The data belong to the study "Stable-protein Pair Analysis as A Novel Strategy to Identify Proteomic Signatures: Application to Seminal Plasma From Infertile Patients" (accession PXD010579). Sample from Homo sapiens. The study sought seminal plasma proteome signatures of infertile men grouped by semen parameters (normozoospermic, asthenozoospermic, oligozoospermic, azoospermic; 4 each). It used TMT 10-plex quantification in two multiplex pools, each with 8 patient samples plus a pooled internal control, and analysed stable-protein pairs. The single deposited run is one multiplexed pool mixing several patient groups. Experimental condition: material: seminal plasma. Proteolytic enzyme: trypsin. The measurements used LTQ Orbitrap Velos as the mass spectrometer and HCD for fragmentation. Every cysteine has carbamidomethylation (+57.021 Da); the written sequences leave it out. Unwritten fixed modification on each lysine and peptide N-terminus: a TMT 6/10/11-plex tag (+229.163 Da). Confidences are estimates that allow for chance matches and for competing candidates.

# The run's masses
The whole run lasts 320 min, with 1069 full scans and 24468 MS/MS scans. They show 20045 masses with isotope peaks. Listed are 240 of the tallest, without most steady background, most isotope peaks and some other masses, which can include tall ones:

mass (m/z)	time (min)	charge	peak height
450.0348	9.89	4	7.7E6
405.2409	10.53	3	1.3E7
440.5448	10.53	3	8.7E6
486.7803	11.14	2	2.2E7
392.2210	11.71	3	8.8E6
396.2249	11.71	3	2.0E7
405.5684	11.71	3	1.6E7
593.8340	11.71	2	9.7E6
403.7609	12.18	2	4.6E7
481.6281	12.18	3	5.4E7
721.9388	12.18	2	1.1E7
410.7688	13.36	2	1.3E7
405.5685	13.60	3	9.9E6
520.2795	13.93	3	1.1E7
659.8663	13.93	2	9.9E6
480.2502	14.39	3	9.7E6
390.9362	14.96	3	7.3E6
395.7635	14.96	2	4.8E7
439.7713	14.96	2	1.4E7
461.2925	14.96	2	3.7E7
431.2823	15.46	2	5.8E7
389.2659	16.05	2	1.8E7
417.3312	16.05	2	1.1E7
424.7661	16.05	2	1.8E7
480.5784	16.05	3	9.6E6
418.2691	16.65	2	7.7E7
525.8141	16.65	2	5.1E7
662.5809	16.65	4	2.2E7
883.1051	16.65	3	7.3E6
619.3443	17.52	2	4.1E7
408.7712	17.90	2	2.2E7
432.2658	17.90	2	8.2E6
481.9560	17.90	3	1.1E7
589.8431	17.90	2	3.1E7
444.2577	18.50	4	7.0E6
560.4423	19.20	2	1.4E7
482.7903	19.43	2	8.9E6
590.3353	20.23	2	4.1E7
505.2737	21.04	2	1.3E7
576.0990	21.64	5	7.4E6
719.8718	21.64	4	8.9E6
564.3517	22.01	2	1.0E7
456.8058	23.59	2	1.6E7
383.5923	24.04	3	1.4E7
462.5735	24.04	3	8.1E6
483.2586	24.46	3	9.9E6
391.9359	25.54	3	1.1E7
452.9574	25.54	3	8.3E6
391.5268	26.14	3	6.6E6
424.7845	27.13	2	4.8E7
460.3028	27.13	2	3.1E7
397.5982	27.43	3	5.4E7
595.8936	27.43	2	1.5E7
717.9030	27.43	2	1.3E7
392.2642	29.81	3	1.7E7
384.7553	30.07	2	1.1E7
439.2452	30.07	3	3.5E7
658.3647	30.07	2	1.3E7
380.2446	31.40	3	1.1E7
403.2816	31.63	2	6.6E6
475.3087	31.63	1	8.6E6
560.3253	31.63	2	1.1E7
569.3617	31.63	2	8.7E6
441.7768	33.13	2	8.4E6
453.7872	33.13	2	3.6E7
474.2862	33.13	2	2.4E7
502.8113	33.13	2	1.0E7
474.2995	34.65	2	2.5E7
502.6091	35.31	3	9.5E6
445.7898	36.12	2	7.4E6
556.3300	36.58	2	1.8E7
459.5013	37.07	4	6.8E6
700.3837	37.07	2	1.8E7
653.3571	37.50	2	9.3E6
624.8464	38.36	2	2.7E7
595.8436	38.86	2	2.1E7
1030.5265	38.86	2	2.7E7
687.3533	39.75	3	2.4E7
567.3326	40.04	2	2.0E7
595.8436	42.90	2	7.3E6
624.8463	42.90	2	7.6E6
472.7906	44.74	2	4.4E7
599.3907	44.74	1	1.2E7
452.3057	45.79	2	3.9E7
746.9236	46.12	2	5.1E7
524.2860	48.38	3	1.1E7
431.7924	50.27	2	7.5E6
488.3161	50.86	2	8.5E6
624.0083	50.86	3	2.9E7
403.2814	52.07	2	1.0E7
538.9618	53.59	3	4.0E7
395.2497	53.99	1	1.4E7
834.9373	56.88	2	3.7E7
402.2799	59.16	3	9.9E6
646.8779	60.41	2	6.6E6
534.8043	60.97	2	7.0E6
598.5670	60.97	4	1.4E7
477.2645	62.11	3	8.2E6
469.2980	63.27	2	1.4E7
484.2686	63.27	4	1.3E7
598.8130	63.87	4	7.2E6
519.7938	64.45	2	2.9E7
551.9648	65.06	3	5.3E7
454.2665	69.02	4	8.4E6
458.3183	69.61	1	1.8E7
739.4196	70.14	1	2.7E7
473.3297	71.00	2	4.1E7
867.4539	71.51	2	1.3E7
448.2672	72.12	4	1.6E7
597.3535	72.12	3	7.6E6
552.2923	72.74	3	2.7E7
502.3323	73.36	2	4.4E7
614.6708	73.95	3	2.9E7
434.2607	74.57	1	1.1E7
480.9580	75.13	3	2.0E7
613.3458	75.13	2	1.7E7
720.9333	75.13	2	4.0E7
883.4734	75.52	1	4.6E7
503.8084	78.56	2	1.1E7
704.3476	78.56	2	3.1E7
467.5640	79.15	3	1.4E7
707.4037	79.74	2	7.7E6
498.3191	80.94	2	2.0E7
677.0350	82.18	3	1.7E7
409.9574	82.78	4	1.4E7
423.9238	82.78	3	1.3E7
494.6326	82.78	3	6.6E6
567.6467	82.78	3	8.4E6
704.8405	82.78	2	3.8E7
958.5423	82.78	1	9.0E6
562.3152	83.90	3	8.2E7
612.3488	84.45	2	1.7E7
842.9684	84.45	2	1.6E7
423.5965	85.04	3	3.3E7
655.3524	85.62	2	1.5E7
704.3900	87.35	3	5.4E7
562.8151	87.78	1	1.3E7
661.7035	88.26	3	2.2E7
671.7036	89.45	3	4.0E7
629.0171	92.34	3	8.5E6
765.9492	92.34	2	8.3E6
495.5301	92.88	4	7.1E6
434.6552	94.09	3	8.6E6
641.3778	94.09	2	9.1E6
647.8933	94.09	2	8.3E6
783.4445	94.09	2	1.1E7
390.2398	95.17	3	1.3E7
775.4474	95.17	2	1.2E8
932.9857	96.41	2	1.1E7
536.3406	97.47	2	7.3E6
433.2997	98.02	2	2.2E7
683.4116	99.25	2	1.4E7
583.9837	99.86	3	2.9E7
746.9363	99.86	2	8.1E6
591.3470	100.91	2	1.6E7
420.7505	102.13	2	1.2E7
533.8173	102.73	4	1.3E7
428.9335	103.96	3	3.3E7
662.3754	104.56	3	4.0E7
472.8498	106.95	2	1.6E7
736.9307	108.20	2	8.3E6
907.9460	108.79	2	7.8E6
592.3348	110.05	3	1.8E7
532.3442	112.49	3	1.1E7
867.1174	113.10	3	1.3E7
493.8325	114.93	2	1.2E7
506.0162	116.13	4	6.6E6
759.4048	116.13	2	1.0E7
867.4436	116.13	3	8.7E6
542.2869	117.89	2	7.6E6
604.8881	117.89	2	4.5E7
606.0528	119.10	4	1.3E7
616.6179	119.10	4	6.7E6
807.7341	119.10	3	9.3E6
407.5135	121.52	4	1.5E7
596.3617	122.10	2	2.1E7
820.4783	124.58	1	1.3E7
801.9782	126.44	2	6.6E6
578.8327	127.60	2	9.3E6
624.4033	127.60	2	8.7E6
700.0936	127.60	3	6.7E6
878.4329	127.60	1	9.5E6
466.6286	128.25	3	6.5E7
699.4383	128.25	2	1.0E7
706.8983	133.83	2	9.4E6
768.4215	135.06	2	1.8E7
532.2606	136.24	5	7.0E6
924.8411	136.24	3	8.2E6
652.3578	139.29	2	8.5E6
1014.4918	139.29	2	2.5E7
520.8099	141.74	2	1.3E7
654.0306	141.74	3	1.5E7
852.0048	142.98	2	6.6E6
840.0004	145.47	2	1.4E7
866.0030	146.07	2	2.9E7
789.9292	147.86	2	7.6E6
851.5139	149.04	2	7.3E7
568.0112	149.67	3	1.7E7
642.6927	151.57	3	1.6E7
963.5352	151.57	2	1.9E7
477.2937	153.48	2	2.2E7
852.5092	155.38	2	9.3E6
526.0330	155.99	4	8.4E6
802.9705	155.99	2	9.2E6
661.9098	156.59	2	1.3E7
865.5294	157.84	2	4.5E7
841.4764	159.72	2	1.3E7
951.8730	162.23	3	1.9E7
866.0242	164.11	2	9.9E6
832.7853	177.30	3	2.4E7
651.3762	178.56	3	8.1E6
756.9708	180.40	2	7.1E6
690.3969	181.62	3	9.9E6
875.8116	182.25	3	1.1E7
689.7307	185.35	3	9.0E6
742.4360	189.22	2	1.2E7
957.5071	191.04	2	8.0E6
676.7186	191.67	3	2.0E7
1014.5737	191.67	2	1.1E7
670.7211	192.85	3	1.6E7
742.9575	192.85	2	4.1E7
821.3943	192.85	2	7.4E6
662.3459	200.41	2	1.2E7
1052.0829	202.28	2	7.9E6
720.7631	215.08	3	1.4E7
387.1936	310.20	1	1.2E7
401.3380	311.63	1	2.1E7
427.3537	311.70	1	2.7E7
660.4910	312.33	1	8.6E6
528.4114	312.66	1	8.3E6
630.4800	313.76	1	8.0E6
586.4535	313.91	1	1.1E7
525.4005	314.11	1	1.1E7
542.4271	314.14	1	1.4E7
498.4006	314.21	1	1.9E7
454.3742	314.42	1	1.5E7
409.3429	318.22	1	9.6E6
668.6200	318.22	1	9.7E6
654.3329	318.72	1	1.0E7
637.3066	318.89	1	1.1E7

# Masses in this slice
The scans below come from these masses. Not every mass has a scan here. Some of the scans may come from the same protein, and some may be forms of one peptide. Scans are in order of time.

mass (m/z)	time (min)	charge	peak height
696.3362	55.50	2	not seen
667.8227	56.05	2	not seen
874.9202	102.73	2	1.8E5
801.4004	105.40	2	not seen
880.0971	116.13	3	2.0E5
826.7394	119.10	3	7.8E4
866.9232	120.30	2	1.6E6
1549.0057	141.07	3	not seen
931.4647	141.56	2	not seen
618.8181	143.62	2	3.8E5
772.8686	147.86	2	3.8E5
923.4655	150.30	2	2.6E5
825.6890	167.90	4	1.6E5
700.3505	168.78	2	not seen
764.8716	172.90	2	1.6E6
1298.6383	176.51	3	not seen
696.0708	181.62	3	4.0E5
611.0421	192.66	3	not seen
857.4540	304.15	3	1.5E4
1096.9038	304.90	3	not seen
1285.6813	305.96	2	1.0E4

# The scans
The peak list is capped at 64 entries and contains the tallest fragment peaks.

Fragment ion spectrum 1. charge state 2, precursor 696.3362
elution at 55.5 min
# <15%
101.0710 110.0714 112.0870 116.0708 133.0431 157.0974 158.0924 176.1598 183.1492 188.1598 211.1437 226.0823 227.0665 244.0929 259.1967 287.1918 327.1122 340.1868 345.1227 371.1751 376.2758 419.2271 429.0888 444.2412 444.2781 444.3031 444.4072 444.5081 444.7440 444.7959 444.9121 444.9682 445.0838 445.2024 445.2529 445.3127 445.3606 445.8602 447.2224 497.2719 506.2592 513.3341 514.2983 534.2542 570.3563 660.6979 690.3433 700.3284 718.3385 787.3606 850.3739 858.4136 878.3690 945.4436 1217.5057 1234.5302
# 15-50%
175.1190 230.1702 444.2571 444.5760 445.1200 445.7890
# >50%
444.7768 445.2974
Annotation: R-NH3 immonium 112.0870 | C(cam) immonium 133.0431 | y1-NH3 158.0924 | y1 175.1190 | cleaved tag 230.1702 | a1 259.1967 | b1 287.1918 | a2 419.2271 | b2 447.2224 | y4-NH3 497.2719 | a3 506.2592 | y4 514.2983 | b3 534.2542 | a5 690.3433 | b5-H2O 700.3284 | b5 718.3385 | a6 850.3739 | y7 858.4136 | b6 878.3690 | y8 945.4436
Candidate: GCSPSCPLER
Reliability: fairly confident
Other candidates: none found
From: Prostatic acid phosphatase (ACP3, P15309)

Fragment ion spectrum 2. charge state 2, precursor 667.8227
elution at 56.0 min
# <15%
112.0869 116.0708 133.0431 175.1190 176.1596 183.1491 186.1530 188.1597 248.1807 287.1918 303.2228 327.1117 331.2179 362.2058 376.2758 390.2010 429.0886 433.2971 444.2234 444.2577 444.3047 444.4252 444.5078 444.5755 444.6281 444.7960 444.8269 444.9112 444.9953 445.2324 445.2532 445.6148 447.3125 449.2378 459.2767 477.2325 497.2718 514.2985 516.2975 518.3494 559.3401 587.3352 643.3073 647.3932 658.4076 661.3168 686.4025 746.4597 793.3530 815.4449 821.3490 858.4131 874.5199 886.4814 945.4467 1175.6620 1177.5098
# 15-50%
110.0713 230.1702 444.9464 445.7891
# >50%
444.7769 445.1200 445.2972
Against scan 1, the neutral mass is about 57.03 Da lighter. Recurring here: scan 1's y1, y4, y7 and y8. Shifted by that mass: that scan's b2 to 390.2010 (b1 here), b3 to 477.2325 (b2 here), b5 to 661.3168 (b4 here), b6 to 821.3490 (b5 here).
Annotation: R-NH3 immonium 112.0869 | C(cam) immonium 133.0431 | y1 175.1190 | cleaved tag 230.1702 | a1 362.2058 | b1 390.2010 | a2 449.2378 | b2 477.2325 | y4-NH3 497.2718 | y4 514.2985 | b4-H2O 643.3073 | b4 661.3168 | a5 793.3530 | b5 821.3490 | y7 858.4131 | y8 945.4467
Candidate: CSPSCPLER
Reliability: leaning
Other candidates: none found
From: Prostatic acid phosphatase (ACP3, P15309), if the peptide is right

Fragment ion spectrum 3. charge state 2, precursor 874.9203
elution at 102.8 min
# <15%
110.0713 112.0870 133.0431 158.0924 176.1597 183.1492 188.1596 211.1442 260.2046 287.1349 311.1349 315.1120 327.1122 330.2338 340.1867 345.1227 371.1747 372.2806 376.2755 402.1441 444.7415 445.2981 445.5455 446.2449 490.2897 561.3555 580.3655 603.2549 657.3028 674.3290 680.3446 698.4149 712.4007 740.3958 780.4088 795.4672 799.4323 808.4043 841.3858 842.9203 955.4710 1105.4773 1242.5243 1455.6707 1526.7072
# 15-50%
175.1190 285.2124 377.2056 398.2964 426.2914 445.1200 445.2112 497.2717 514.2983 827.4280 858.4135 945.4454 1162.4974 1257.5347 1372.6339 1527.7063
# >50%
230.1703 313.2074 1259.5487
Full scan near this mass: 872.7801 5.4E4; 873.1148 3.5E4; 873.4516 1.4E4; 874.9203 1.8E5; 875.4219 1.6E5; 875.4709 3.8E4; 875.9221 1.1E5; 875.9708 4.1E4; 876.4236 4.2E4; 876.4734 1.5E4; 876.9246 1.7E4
Relative to scan 1, the neutral mass is about 357.17 Da heavier. Recurring here: that scan's y1, y4, y7 and y8.
Annotation: R-NH3 immonium 112.0870 | C(cam) immonium 133.0431 | y1-NH3 158.0924 | y1 175.1190 | cleaved tag 230.1703 | y2-NH3 287.1349 | internal-PGC 315.1120 | internal-CSP-H2O 327.1122 | internal-PLE 340.1867 | internal-CSP 345.1227 | internal-CPL 371.1747 | b1 377.2056 | internal-PGCS 402.1441 | b2-CH4SO 426.2914 | b2 490.2897 | y4-NH3 497.2717 | y4 514.2983 | b4-CH4SO 580.3655 | y5-NH3 657.3028 | y5 674.3290 | b5-CH4SO 740.3958 | b6-CH4SO 827.4280 | y7-NH3 841.3858 | precursor-CH4SO++ 842.9203 | y7 858.4135 | y8 945.4454 | y9 1105.4773 | y10 1162.4974 | y11-NH3 1242.5243 | y11 1259.5487 | y12 1372.6339
Candidate: M[Oxidation]LPGCSPSCPLER
Reliability: confident
Other candidates: none found
From: Prostatic acid phosphatase (ACP3, P15309)

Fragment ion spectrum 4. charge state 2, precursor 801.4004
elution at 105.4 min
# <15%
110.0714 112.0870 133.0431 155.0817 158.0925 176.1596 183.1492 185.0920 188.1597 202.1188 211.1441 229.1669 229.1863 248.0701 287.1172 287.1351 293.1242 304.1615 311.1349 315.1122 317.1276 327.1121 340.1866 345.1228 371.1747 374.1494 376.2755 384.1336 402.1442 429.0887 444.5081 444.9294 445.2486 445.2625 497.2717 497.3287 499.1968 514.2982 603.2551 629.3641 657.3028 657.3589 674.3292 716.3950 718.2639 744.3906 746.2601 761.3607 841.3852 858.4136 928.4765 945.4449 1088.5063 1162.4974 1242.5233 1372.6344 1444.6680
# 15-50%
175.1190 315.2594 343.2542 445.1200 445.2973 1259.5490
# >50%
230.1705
Compared with scan 1, this peptide measures about 210.13 Da heavier. Recurring here: scan 1's y1, y4, y7 and y8. Moved by the same mass: scan 1's b1 to 497.3287 (b3 here), b2 to 657.3589 (b4 here), b3 to 744.3906 (b5 here), b5 to 928.4765 (b7 here), b6 to 1088.5063 (b8 here).
Annotation: R-NH3 immonium 112.0870 | C(cam) immonium 133.0431 | y1-NH3 158.0925 | y1 175.1190 | cleaved tag 230.1705 | y2-NH3 287.1351 | y2 304.1615 | internal-PGC 315.1122 | a1 315.2594 | internal-CSP-H2O 327.1121 | internal-PLE 340.1866 | b1 343.2542 | internal-CSP 345.1228 | internal-CPL 371.1747 | internal-PGCS 402.1442 | y4-NH3 497.2717 | b3 497.3287 | internal-PGCSP 499.1968 | y4 514.2982 | a4 629.3641 | y5-NH3 657.3028 | b4 657.3589 | y5 674.3292 | a5 716.3950 | b5 744.3906 | y6 761.3607 | y7-NH3 841.3852 | y7 858.4136 | b7 928.4765 | y8 945.4449 | b8 1088.5063 | y10 1162.4974 | y11-NH3 1242.5233 | y11 1259.5490
Candidate: LPGCSPSCPLER
Reliability: confident
Other candidates: none found
From: Prostatic acid phosphatase (ACP3, P15309)

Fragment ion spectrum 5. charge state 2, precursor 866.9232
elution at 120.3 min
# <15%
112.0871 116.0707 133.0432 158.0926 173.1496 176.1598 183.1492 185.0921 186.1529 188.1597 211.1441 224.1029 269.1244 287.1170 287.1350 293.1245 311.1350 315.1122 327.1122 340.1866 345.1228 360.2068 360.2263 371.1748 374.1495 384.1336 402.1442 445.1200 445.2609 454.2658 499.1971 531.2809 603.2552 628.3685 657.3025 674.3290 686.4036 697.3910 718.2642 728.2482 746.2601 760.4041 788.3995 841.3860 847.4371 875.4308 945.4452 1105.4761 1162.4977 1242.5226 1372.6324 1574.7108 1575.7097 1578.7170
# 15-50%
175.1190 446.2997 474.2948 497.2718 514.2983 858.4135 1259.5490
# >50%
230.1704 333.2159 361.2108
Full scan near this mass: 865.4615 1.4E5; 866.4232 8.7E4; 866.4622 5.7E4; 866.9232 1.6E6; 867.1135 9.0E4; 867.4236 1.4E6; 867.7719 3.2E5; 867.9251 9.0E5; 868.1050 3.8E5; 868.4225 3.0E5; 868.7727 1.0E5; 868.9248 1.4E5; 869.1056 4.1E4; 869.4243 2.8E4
Relative to scan 3, the neutral mass is about 15.99 Da lighter. Recurring here: that scan's y4, y5, y7, y8, y9, y10, y11 and y12. Shifted by that mass: that scan's b1 to 361.2108, b2 to 474.2948.
Annotation: R-NH3 immonium 112.0871 | C(cam) immonium 133.0432 | y1-NH3 158.0926 | y1 175.1190 | internal-LP-CO 183.1492 | internal-SP 185.0921 | internal-LP 211.1441 | cleaved tag 230.1704 | y2-NH3 287.1350 | internal-PGC 315.1122 | internal-CSP-H2O 327.1122 | a1 333.2159 | internal-PLE 340.1866 | internal-CSP 345.1228 | b1 361.2108 | internal-CPL 371.1748 | internal-PGCS 402.1442 | a2 446.2997 | b2 474.2948 | y4-NH3 497.2718 | internal-PGCSP 499.1971 | y4 514.2983 | b4 628.3685 | y5-NH3 657.3025 | y5 674.3290 | a5 760.4041 | b5 788.3995 | y7-NH3 841.3860 | a6 847.4371 | y7 858.4135 | b6 875.4308 | y8 945.4452 | y9 1105.4761 | y10 1162.4977 | y11-NH3 1242.5226 | y11 1259.5490 | y12 1372.6324
Candidate: MLPGCSPSCPLER
Reliability: confident
Other candidates: none found
From: Prostatic acid phosphatase (ACP3, P15309)

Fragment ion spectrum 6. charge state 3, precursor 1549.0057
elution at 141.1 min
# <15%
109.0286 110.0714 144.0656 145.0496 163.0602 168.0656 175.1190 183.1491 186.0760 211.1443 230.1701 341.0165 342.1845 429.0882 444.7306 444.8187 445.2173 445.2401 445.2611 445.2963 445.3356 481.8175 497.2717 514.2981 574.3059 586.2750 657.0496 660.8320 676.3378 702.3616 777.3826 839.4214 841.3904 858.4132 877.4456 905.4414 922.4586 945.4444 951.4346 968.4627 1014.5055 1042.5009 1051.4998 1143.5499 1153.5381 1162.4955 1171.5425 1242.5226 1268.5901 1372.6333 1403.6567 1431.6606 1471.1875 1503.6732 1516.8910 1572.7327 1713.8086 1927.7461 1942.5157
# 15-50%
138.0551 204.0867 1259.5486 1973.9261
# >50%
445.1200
Annotation: H immonium 110.0714 | ox HexNAc fragment 138.0551 | ox HexNAc fragment 144.0656 | ox HexNAc-2H2O 168.0656 | y1 175.1190 | internal-PL-CO 183.1491 | ox HexNAc-H2O 186.0760 | ox HexNAc 204.0867 | internal-PL 211.1443 | cleaved tag 230.1701 | internal-PLM 342.1845 | a2 445.2611 | y4-NH3 497.2717 | y4 514.2981 | b3 574.3059 | b4 702.3616 | b5 839.4214 | y7-NH3 841.3904 | y7 858.4132 | y8 945.4444 | b6-NH3 951.4346 | b6 968.4627 | b16++ 1042.5009 | y10 1162.4955 | y11-NH3 1242.5226 | y11 1259.5486 | y12 1372.6333 | Y0++ 1471.1875 | y13 1503.6732 | Y1++ 1572.7327 | y15 1713.8086 | y17 1973.9261
Candidate: NETQHEPYPLMLPGCSPSCPLER carrying about 1703 Da of N-glycan of unsettled composition, taking the precursor as the M+1 isotope peak
Reliability: fairly confident
Other candidates: none found
From: Prostatic acid phosphatase (ACP3, P15309)

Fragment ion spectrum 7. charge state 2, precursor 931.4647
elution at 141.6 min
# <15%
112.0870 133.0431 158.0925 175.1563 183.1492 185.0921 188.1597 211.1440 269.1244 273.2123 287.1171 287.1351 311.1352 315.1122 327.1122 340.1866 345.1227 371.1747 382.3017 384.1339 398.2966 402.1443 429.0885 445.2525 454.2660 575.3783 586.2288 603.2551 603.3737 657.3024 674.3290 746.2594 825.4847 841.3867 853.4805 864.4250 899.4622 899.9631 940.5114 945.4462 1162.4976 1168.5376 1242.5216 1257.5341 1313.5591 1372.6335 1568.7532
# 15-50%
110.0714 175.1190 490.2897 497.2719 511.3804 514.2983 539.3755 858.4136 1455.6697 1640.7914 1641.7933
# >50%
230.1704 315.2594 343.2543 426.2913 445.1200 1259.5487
Against scan 3, this peptide measures about 113.09 Da heavier. Recurring here: that scan's y1, y4, y5, y7, y8, y10, y11 and y12. Shifted by that mass: scan 3's b1 to 490.2897 (b2 here), b2 to 603.3737 (b3 here).
Annotation: R-NH3 immonium 112.0870 | C(cam) immonium 133.0431 | y1-NH3 158.0925 | y1 175.1190 | cleaved tag 230.1704 | y2-NH3 287.1351 | internal-PGC 315.1122 | a1 315.2594 | internal-CSP-H2O 327.1122 | internal-PLE 340.1866 | b1 343.2543 | internal-CSP 345.1227 | internal-CPL 371.1747 | internal-PGCS 402.1443 | b2-CH4SO 426.2913 | b2 490.2897 | y4-NH3 497.2719 | y4 514.2983 | b3-CH4SO 539.3755 | a3 575.3783 | internal-PGCSPS 586.2288 | b3 603.3737 | y5-NH3 657.3024 | y5 674.3290 | y7-NH3 841.3867 | b6-CH4SO 853.4805 | y7 858.4136 | b6-H2O 899.4622 | b7-CH4SO 940.5114 | y8 945.4462 | y10 1162.4976 | y11-NH3 1242.5216 | y11 1259.5487 | y12 1372.6335 | y13-CH4SO 1455.6697
Candidate: LM[Oxidation]LPGCSPSCPLER
Reliability: confident
Other candidates: none found
From: Prostatic acid phosphatase (ACP3, P15309)

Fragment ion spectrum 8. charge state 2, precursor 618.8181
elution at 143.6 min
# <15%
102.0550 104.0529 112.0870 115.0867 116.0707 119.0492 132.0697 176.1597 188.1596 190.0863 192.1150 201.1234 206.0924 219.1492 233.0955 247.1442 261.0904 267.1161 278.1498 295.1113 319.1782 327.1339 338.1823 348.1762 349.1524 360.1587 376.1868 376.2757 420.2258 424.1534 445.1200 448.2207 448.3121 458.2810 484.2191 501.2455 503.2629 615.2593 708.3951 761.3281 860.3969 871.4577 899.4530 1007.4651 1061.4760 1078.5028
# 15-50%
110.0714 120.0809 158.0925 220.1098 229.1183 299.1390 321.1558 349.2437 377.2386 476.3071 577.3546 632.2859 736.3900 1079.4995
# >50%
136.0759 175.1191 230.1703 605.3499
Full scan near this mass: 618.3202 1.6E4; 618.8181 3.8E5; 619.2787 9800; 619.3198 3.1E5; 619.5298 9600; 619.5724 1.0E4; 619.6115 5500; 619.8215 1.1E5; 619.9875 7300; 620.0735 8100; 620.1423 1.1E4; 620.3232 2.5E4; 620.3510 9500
Annotation: E immonium 102.0550 | M immonium 104.0529 | R-NH3 immonium 112.0870 | F immonium 120.0809 | Y immonium 136.0759 | y1-NH3 158.0925 | y1 175.1191 | internal-VE-CO 201.1234 | internal-VE 229.1183 | cleaved tag 230.1703 | internal-EM-CO 233.0955 | internal-EM 261.0904 | internal-MY-CO 267.1161 | internal-MY 295.1113 | internal-YY-CO 299.1390 | y2-NH3 321.1558 | internal-YY 327.1339 | y2 338.1823 | a1 349.2437 | internal-VEM 360.1587 | b1 377.2386 | internal-EMY 424.1534 | a2 448.3121 | b2 476.3071 | y3-NH3 484.2191 | y3 501.2455 | a3 577.3546 | b3 605.3499 | y4-NH3 615.2593 | y4 632.2859 | a4 708.3951 | b4 736.3900 | y5 761.3281 | y6 860.3969 | a5 871.4577 | b5 899.4530
Candidate: FVEMYYR
Reliability: confident
Other candidates: none found
From: Prostatic acid phosphatase (ACP3, P15309)

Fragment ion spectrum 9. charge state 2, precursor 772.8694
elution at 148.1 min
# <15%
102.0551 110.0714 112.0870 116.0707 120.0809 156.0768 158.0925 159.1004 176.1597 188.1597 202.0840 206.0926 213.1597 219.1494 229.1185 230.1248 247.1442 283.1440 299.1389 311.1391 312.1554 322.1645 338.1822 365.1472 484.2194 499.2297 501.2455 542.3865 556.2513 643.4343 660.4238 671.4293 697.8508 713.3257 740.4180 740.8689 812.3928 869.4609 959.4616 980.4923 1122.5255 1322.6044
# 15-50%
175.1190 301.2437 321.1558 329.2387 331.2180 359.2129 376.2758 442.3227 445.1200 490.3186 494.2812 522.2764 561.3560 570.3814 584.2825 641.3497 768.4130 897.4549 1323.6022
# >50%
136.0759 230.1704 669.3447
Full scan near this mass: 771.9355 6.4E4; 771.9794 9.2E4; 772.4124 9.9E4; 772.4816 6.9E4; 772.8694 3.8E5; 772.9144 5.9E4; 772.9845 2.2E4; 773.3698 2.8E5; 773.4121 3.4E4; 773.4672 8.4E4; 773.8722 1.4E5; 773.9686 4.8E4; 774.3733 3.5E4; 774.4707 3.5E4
Compared with scan 8, this peptide measures about 308.10 Da heavier. Recurring here: scan 8's y1, y2 and y3.
Annotation: E immonium 102.0551 | R-NH3 immonium 112.0870 | F immonium 120.0809 | Y immonium 136.0759 | y1-NH3 158.0925 | y1 175.1190 | internal-FV-CO 219.1494 | internal-VE 229.1185 | cleaved tag 230.1704 | internal-FV 247.1442 | internal-YF-CO 283.1440 | internal-YF 311.1391 | y2-NH3 321.1558 | a1 331.2180 | y2 338.1822 | b1 359.2129 | y3-NH3 484.2194 | a2 494.2812 | y3 501.2455 | b2 522.2764 | y4-CH4SO 584.2825 | a3 641.3497 | b3 669.3447 | y5-CH4SO 713.3257 | a4 740.4180 | precursor-CH4SO++ 740.8689 | b4 768.4130 | y6-CH4SO 812.3928 | a5 869.4609 | b5 897.4549 | y7-CH4SO 959.4616 | b6-CH4SO 980.4923 | y8-CH4SO 1122.5255
Candidate: EYFVEM[Oxidation]YYR
Reliability: confident
Other candidates: none found
From: Prostatic acid phosphatase (ACP3, P15309)

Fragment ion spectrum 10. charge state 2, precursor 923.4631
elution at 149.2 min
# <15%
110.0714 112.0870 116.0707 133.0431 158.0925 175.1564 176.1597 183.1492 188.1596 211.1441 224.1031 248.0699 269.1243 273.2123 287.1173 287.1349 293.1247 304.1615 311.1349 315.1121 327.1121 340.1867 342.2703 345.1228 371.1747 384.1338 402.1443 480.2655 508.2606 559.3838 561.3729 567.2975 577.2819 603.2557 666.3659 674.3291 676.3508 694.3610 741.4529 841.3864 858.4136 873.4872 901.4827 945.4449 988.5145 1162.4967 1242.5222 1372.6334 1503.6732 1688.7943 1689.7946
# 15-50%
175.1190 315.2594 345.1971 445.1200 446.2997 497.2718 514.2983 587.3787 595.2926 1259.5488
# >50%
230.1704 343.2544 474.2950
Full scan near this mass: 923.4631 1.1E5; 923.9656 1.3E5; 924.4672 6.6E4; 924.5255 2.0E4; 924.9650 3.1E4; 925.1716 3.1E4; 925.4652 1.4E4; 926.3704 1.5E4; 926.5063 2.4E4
Against scan 7, the neutral mass is about 16.00 Da lighter. Shared peaks include that scan's y1, y4, y5, y7, y8, y10, y11 and y12. Shifted by that mass: that scan's b2 to 474.2950, b3 to 587.3787.
Annotation: R-NH3 immonium 112.0870 | C(cam) immonium 133.0431 | y1-NH3 158.0925 | y1 175.1190 | internal-LP-CO 183.1492 | internal-LP 211.1441 | cleaved tag 230.1704 | internal-CS 248.0699 | y2-NH3 287.1349 | y2 304.1615 | internal-PGC 315.1121 | a1 315.2594 | internal-CSP-H2O 327.1121 | internal-PLE 340.1867 | b1 343.2544 | internal-CSP 345.1228 | internal-CPL 371.1747 | internal-PGCS 402.1443 | a2 446.2997 | b2 474.2950 | y4-NH3 497.2718 | y4 514.2983 | a3 559.3838 | b3 587.3787 | y5 674.3291 | b5 741.4529 | y7-NH3 841.3864 | y7 858.4136 | a6 873.4872 | b6 901.4827 | y8 945.4449 | b7 988.5145 | y10 1162.4967 | y11-NH3 1242.5222 | y11 1259.5488 | y12 1372.6334 | y13 1503.6732
Candidate: LMLPGCSPSCPLER
Reliability: confident
Other candidates: none found
From: Prostatic acid phosphatase (ACP3, P15309)

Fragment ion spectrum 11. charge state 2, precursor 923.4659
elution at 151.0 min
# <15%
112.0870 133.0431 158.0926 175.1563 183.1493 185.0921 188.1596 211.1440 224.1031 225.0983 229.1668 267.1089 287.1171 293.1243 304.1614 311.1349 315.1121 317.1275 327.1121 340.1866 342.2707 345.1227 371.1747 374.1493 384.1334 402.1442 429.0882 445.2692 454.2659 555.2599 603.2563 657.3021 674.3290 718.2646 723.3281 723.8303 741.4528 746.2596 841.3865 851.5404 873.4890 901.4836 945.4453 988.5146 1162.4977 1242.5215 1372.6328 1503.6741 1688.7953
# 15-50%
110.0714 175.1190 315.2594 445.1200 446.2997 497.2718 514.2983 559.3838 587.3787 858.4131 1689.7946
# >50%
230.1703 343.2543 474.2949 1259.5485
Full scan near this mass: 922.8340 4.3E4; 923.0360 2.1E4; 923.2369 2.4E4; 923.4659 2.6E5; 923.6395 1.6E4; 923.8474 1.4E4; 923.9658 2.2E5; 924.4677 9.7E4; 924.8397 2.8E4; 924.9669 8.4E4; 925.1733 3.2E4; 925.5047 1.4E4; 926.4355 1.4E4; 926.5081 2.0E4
Same precursor as scan 10, but 2 min later. The peaks in common include that scan's y4, y5, y7, y8, y10, y11, y12 and y13.
Annotation: R-NH3 immonium 112.0870 | C(cam) immonium 133.0431 | y1-NH3 158.0926 | y1 175.1190 | internal-LP-CO 183.1493 | internal-SP 185.0921 | internal-LP 211.1440 | cleaved tag 230.1703 | y2 304.1614 | internal-PGC 315.1121 | a1 315.2594 | internal-CSP-H2O 327.1121 | internal-PLE 340.1866 | b1 343.2543 | internal-CSP 345.1227 | internal-CPL 371.1747 | internal-PGCS 402.1442 | a2 446.2997 | b2 474.2949 | y4-NH3 497.2718 | y4 514.2983 | internal-PSCPL 555.2599 | a3 559.3838 | b3 587.3787 | y5-NH3 657.3021 | y5 674.3290 | b5 741.4528 | y7-NH3 841.3865 | y7 858.4131 | a6 873.4890 | b6 901.4836 | y8 945.4453 | b7 988.5146 | y10 1162.4977 | y11-NH3 1242.5215 | y11 1259.5485 | y12 1372.6328 | y13 1503.6741
Candidate: LMLPGCSPSCPLER
Reliability: confident
Other candidates: none found
From: Prostatic acid phosphatase (ACP3, P15309)

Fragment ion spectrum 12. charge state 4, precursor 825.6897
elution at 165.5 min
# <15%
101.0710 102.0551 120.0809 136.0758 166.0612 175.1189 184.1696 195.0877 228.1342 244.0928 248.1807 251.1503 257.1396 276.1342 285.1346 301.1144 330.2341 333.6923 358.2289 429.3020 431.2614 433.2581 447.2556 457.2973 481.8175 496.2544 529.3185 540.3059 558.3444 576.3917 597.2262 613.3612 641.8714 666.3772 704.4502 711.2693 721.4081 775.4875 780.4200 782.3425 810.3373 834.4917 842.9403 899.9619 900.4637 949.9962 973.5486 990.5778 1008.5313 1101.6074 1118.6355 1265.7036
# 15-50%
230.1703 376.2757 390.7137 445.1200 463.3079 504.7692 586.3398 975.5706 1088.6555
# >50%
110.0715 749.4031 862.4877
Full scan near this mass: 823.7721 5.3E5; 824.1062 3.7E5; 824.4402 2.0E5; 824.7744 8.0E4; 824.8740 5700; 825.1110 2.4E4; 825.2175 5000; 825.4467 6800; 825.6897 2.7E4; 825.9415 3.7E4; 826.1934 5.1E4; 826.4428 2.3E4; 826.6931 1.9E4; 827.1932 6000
Annotation: Q immonium 101.0710 | E immonium 102.0551 | H immonium 110.0715 | F immonium 120.0809 | Y immonium 136.0758 | internal-HG 195.0877 | cleaved tag 230.1703 | internal-IH 251.1503 | internal-HF-CO 257.1396 | internal-FQ 276.1342 | internal-HF 285.1346 | a1 330.2341 | b1 358.2289 | y1 376.2757 | a2 429.3020 | b2 457.2973 | y2 463.3079 | a3 558.3444 | y3 576.3917 | b3 586.3398 | b8++ 613.3612 | b9++ 641.8714 | y4 704.4502 | a4 721.4081 | b4 749.4031 | y5 775.4875 | a5 834.4917 | b13++ 842.9403 | b5 862.4877 | b14++ 899.9619 | b14++ isotope 900.4637 | y7-NH3 973.5486 | b6 975.5706 | y7 990.5778 | b7 1088.6555 | y8-NH3 1101.6074 | y8 1118.6355 | y9 1265.7036
Candidate: QVEYLLIHGTADDNVHFQQSAQISK
Reliability: confident
Other candidates: none found
From: Dipeptidyl peptidase 4 (DPP4, P27487)

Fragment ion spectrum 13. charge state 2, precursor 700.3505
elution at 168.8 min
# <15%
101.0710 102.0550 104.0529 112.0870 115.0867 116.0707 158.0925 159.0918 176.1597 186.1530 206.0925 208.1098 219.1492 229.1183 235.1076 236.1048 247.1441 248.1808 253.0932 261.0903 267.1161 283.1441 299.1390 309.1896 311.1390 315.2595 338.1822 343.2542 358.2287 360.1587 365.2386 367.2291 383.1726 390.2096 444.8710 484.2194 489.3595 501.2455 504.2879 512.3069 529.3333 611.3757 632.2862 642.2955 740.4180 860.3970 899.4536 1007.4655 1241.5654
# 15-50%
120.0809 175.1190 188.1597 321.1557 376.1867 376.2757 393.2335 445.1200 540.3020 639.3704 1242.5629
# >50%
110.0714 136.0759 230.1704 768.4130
Relative to scan 8, the neutral mass is about 163.06 Da heavier. The peaks in common include that scan's y1, y2, y3, y4 and y6. Shifted by that mass: scan 8's b1 to 540.3020 (b2 here), b2 to 639.3704 (b3 here), b3 to 768.4130 (b4 here), b4 to 899.4536 (b5 here).
Annotation: E immonium 102.0550 | M immonium 104.0529 | R-NH3 immonium 112.0870 | F immonium 120.0809 | Y immonium 136.0759 | y1-NH3 158.0925 | y1 175.1190 | internal-FV-CO 219.1492 | internal-VE 229.1183 | cleaved tag 230.1704 | internal-FV 247.1441 | internal-EM 261.0903 | y2-NH3 321.1557 | y2 338.1822 | internal-VEM 360.1587 | a1 365.2386 | internal-FVE 376.1867 | b1 393.2335 | y3-NH3 484.2194 | y3 501.2455 | a2 512.3069 | b2 540.3020 | a3 611.3757 | y4 632.2862 | b3 639.3704 | a4 740.4180 | b4 768.4130 | y6 860.3970 | b5 899.4536 | y7 1007.4655
Candidate: YFVEMYYR
Reliability: confident
Other candidates: none found
From: Prostatic acid phosphatase (ACP3, P15309)

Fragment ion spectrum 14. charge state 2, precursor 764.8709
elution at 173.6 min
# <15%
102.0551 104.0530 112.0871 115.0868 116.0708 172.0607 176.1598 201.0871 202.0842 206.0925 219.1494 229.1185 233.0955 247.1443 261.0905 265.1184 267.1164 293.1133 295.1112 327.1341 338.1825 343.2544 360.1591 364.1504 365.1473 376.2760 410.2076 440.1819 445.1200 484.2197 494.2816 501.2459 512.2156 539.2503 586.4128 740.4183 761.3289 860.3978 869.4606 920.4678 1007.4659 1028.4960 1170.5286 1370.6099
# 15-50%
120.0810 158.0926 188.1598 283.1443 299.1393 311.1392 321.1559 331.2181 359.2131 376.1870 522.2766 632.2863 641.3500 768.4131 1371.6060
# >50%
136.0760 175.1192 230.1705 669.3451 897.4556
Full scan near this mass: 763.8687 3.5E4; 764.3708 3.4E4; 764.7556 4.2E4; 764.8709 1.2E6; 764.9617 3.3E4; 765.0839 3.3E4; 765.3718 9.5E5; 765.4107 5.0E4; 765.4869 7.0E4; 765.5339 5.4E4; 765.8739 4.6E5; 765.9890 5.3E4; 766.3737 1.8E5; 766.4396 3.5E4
Compared with scan 9, the neutral mass is about 16.00 Da lighter. Recurring here: scan 9's b1, b2, b3, b4, b5, y1, y2 and y3.
Annotation: E immonium 102.0551 | M immonium 104.0530 | R-NH3 immonium 112.0871 | F immonium 120.0810 | Y immonium 136.0760 | y1-NH3 158.0926 | y1 175.1192 | internal-FV-CO 219.1494 | internal-VE 229.1185 | cleaved tag 230.1705 | internal-EM-CO 233.0955 | internal-FV 247.1443 | internal-EM 261.0905 | internal-MY-CO 267.1164 | internal-YF-CO 283.1443 | internal-MY 295.1112 | internal-YY-CO 299.1393 | internal-YF 311.1392 | y2-NH3 321.1559 | internal-YY 327.1341 | a1 331.2181 | y2 338.1825 | b1 359.2131 | internal-VEM 360.1591 | internal-FVE 376.1870 | internal-YFV 410.2076 | y3-NH3 484.2197 | a2 494.2816 | y3 501.2459 | b2 522.2766 | internal-YFVE 539.2503 | y4 632.2863 | a3 641.3500 | b3 669.3451 | a4 740.4183 | y5 761.3289 | b4 768.4131 | y6 860.3978 | a5 869.4606 | b5 897.4556 | y7 1007.4659 | b6 1028.4960 | y8 1170.5286
Candidate: EYFVEMYYR
Reliability: confident
Other candidates: none found
From: Prostatic acid phosphatase (ACP3, P15309)

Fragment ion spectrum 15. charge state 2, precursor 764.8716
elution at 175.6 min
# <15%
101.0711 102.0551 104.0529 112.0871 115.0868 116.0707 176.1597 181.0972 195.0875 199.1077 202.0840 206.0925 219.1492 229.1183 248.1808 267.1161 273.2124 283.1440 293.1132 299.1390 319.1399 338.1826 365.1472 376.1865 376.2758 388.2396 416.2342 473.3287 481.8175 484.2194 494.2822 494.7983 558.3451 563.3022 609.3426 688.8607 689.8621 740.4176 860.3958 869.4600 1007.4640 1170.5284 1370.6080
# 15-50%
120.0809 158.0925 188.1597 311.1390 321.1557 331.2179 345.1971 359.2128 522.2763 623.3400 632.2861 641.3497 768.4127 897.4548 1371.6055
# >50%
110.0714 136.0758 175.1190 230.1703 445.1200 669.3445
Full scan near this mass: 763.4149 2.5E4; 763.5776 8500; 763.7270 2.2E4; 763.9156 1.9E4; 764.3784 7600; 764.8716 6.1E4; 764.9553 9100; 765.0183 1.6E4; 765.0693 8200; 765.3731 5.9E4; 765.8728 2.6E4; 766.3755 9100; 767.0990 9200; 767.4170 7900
The same precursor as scan 14, but 2 min later. Recurring here: that scan's b4, b5, y1, y2, y4, y6, y7 and y8.
Annotation: E immonium 102.0551 | M immonium 104.0529 | R-NH3 immonium 112.0871 | F immonium 120.0809 | Y immonium 136.0758 | y1-NH3 158.0925 | y1 175.1190 | internal-VE 229.1183 | cleaved tag 230.1703 | internal-YF-CO 283.1440 | internal-YF 311.1390 | y2-NH3 321.1557 | a1 331.2179 | y2 338.1826 | b1 359.2128 | internal-FVE 376.1865 | y3-NH3 484.2194 | a2 494.2822 | b2 522.2763 | y4 632.2861 | a3 641.3497 | b3 669.3445 | a4 740.4176 | b4 768.4127 | y6 860.3958 | a5 869.4600 | b5 897.4548 | y7 1007.4640 | y8 1170.5284
Candidate: EYFVEMYYR
Reliability: confident
Other candidates: none found
From: Prostatic acid phosphatase (ACP3, P15309)

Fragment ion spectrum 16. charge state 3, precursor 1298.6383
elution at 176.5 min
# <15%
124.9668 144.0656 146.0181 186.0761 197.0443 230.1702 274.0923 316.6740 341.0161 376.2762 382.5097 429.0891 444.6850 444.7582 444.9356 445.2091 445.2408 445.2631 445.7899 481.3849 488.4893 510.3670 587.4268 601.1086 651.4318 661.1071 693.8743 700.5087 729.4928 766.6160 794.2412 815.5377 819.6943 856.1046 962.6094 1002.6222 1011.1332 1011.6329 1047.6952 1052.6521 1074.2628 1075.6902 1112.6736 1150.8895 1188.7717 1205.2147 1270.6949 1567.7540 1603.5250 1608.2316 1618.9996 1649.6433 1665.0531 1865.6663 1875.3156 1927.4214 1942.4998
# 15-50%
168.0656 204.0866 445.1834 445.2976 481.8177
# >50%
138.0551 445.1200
Annotation: ox HexNAc fragment 138.0551 | ox HexNAc fragment 144.0656 | ox HexNAc-2H2O 168.0656 | ox HexNAc-H2O 186.0761 | ox HexNAc 204.0866 | cleaved tag 230.1702 | ox NeuAc-H2O 274.0923 | y1 376.2762 | b1 587.4268 | b7++ 651.4318 | b2 700.5087 | b3 815.5377 | b4 962.6094 | Y0++ 1011.1332 | Y0++ isotope 1011.6329 | a5 1047.6952 | b5 1075.6902 | Y1++ 1112.6736 | b6 1188.7717
Candidate: KLDFIILNETK carrying about 1873 Da of N-glycan of unsettled composition
Reliability: fairly confident
Other candidates: none found
From: Dipeptidyl peptidase 4 (DPP4, P27487)

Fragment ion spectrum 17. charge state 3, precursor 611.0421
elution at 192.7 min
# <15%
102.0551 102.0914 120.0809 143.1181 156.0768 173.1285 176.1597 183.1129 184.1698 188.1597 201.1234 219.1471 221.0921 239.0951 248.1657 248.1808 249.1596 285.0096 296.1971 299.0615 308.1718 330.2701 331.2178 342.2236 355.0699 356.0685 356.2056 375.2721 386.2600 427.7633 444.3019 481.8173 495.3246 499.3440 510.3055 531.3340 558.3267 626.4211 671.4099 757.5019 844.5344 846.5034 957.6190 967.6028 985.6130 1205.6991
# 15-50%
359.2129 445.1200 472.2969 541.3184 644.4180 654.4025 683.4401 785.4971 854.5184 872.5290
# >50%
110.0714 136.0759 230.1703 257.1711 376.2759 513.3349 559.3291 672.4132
Annotation: E immonium 102.0551 | Y immonium 136.0759 | cleaved tag 230.1703 | y2 331.2178 | b4++ 342.2236 | y7-H2O++ 427.7633 | y4 531.3340 | y5 644.4180 | b4 683.4401 | b5 846.5034 | y7-H2O 854.5184 | y7 872.5290 | y8-H2O 967.6028 | y8 985.6130
Candidate: LSRPYLVELLSRR
Reliability: fairly confident
Other candidates: none found
From: Capping protein-inhibiting regulator of actin dynamics (CRACD, Q6ZU35)

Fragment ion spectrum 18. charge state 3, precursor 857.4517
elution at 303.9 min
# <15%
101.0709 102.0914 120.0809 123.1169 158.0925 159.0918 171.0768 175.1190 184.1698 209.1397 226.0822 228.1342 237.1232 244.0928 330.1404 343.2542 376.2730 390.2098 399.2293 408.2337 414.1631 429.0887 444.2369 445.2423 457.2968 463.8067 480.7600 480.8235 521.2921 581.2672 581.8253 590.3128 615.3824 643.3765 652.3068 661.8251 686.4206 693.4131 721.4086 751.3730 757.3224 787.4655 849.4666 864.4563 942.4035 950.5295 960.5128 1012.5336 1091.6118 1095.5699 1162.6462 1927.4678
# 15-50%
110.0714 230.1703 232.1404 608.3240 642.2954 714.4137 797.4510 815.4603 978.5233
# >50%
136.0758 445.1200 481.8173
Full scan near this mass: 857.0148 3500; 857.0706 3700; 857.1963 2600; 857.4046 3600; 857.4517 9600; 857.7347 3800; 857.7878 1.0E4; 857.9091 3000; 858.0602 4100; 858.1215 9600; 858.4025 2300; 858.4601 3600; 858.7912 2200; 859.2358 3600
Annotation: F immonium 120.0809 | Y immonium 136.0758 | y1-NH3 158.0925 | W immonium 159.0918 | y1 175.1190 | internal-EN-H2O 226.0822 | internal-NI 228.1342 | cleaved tag 230.1703 | y2 232.1404 | internal-EN 244.0928 | y3-NH3 330.1404 | b1 343.2542 | b2 457.2968 | y9-NH3++ 480.7600 | y5 581.2672 | a3 615.3824 | b3 643.3765 | y6 652.3068 | a4 686.4206 | b4 714.4137 | y7 751.3730 | a5 787.4655 | b5-H2O 797.4510 | b5 815.4603 | y8 864.4563 | a6 950.5295 | b6-H2O 960.5128 | b6 978.5233 | b7 1091.6118 | b8 1162.6462
Candidate: LNWATYLASTENIIVASFDGR
Reliability: confident
Other candidates: none found
From: Dipeptidyl peptidase 4 (DPP4, P27487)

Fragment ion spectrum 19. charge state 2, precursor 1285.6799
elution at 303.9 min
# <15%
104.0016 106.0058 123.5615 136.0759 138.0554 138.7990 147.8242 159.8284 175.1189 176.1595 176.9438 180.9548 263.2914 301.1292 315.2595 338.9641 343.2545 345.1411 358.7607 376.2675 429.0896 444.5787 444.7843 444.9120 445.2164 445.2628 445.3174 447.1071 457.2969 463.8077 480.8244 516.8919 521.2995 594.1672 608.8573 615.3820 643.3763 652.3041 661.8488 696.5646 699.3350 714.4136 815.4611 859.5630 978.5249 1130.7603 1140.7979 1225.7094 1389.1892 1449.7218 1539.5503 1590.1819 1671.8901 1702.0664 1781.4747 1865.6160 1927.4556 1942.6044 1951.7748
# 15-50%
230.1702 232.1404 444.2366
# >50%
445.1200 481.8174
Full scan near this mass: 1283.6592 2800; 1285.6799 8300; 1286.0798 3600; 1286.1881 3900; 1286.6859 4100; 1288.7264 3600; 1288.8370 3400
The same neutral mass as scan 18, at another charge and at about the same time. Shared peaks include scan 18's b2, b3, b4, b5, b6, y1, y2 and y6.
Annotation: Y immonium 136.0759 | y1 175.1189 | cleaved tag 230.1702 | y2 232.1404 | a1 315.2595 | b1 343.2545 | b2 457.2969 | a3 615.3820 | b3 643.3763 | y6 652.3041 | b4 714.4136 | b5 815.4611 | b6 978.5249
Candidate: LNWATYLASTENIIVASFDGR
Reliability: fairly confident
Other candidates: none found
From: Dipeptidyl peptidase 4 (DPP4, P27487)

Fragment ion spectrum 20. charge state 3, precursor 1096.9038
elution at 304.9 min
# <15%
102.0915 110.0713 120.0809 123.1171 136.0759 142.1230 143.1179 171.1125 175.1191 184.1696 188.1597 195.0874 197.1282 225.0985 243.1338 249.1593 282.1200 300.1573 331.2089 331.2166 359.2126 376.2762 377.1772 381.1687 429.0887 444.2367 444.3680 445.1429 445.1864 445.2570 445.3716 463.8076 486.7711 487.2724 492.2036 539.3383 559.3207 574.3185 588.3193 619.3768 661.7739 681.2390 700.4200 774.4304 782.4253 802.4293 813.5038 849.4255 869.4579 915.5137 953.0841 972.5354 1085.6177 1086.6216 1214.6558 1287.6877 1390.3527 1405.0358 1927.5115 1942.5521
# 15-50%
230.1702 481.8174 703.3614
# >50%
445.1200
Annotation: Y immonium 136.0759 | cleaved tag 230.1702 | internal-GIE 300.1573 | y1 376.2762 | y2 539.3383 | b3 574.3185 | b4 703.3614 | a5 774.4304 | y4 782.4253 | b5 802.4293 | y5 869.4579 | b6 915.5137 | b7 972.5354 | b8 1085.6177 | b8 isotope 1086.6216 | b9 1214.6558
Candidate: GTWEVIGIEALTSDYLYYISNEYK as its M+3 isotope
Reliability: fairly confident
Other candidates: none found
From: Dipeptidyl peptidase 4 (DPP4, P27487)

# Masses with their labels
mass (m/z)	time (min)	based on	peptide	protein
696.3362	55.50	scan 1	GCSPSCPLER	ACP3
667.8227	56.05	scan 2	CSPSCPLER (uncertain)	ACP3, if the peptide is right
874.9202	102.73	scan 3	M[Oxidation]LPGCSPSCPLER	ACP3
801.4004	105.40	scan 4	LPGCSPSCPLER	ACP3
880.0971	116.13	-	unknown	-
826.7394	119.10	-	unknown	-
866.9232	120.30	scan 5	MLPGCSPSCPLER	ACP3
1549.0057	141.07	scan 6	NETQHEPYPLMLPGCSPSCPLER, glycosylated (about 1703 Da of glycan, composition uncertain), taking the precursor as the M+1 isotope peak	ACP3
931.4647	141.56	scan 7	LM[Oxidation]LPGCSPSCPLER	ACP3
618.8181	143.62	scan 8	FVEMYYR	ACP3
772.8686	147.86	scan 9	EYFVEM[Oxidation]YYR	ACP3
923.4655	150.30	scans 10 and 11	LMLPGCSPSCPLER	ACP3
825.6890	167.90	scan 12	QVEYLLIHGTADDNVHFQQSAQISK	DPP4
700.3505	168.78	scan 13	YFVEMYYR	ACP3
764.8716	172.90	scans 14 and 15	EYFVEMYYR	ACP3
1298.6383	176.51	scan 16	KLDFIILNETK with an N-glycan of about 1873 Da, composition not settled	DPP4
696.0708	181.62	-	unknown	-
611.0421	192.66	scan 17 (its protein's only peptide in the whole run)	LSRPYLVELLSRR	CRACD (rests on one peptide)
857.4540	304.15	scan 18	LNWATYLASTENIIVASFDGR	DPP4
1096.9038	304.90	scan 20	GTWEVIGIEALTSDYLYYISNEYK as its M+3 isotope	DPP4
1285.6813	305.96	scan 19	LNWATYLASTENIIVASFDGR	DPP4

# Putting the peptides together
- Scans 1, 3, 4, 5, 6, 7, 8, 9, 10, 11, 13, 14 and 15: 8 peptides of Prostatic acid phosphatase (ACP3, P15309). These scans cover residues 324-355 of its 386 residues. Scan 2 may belong here too.
- Scans 12, 16, 18, 19 and 20: 4 peptides of Dipeptidyl peptidase 4 (DPP4, P27487). These scans cover residues 400-423, 513-523, 561-581 and 697-721 of its 766 residues.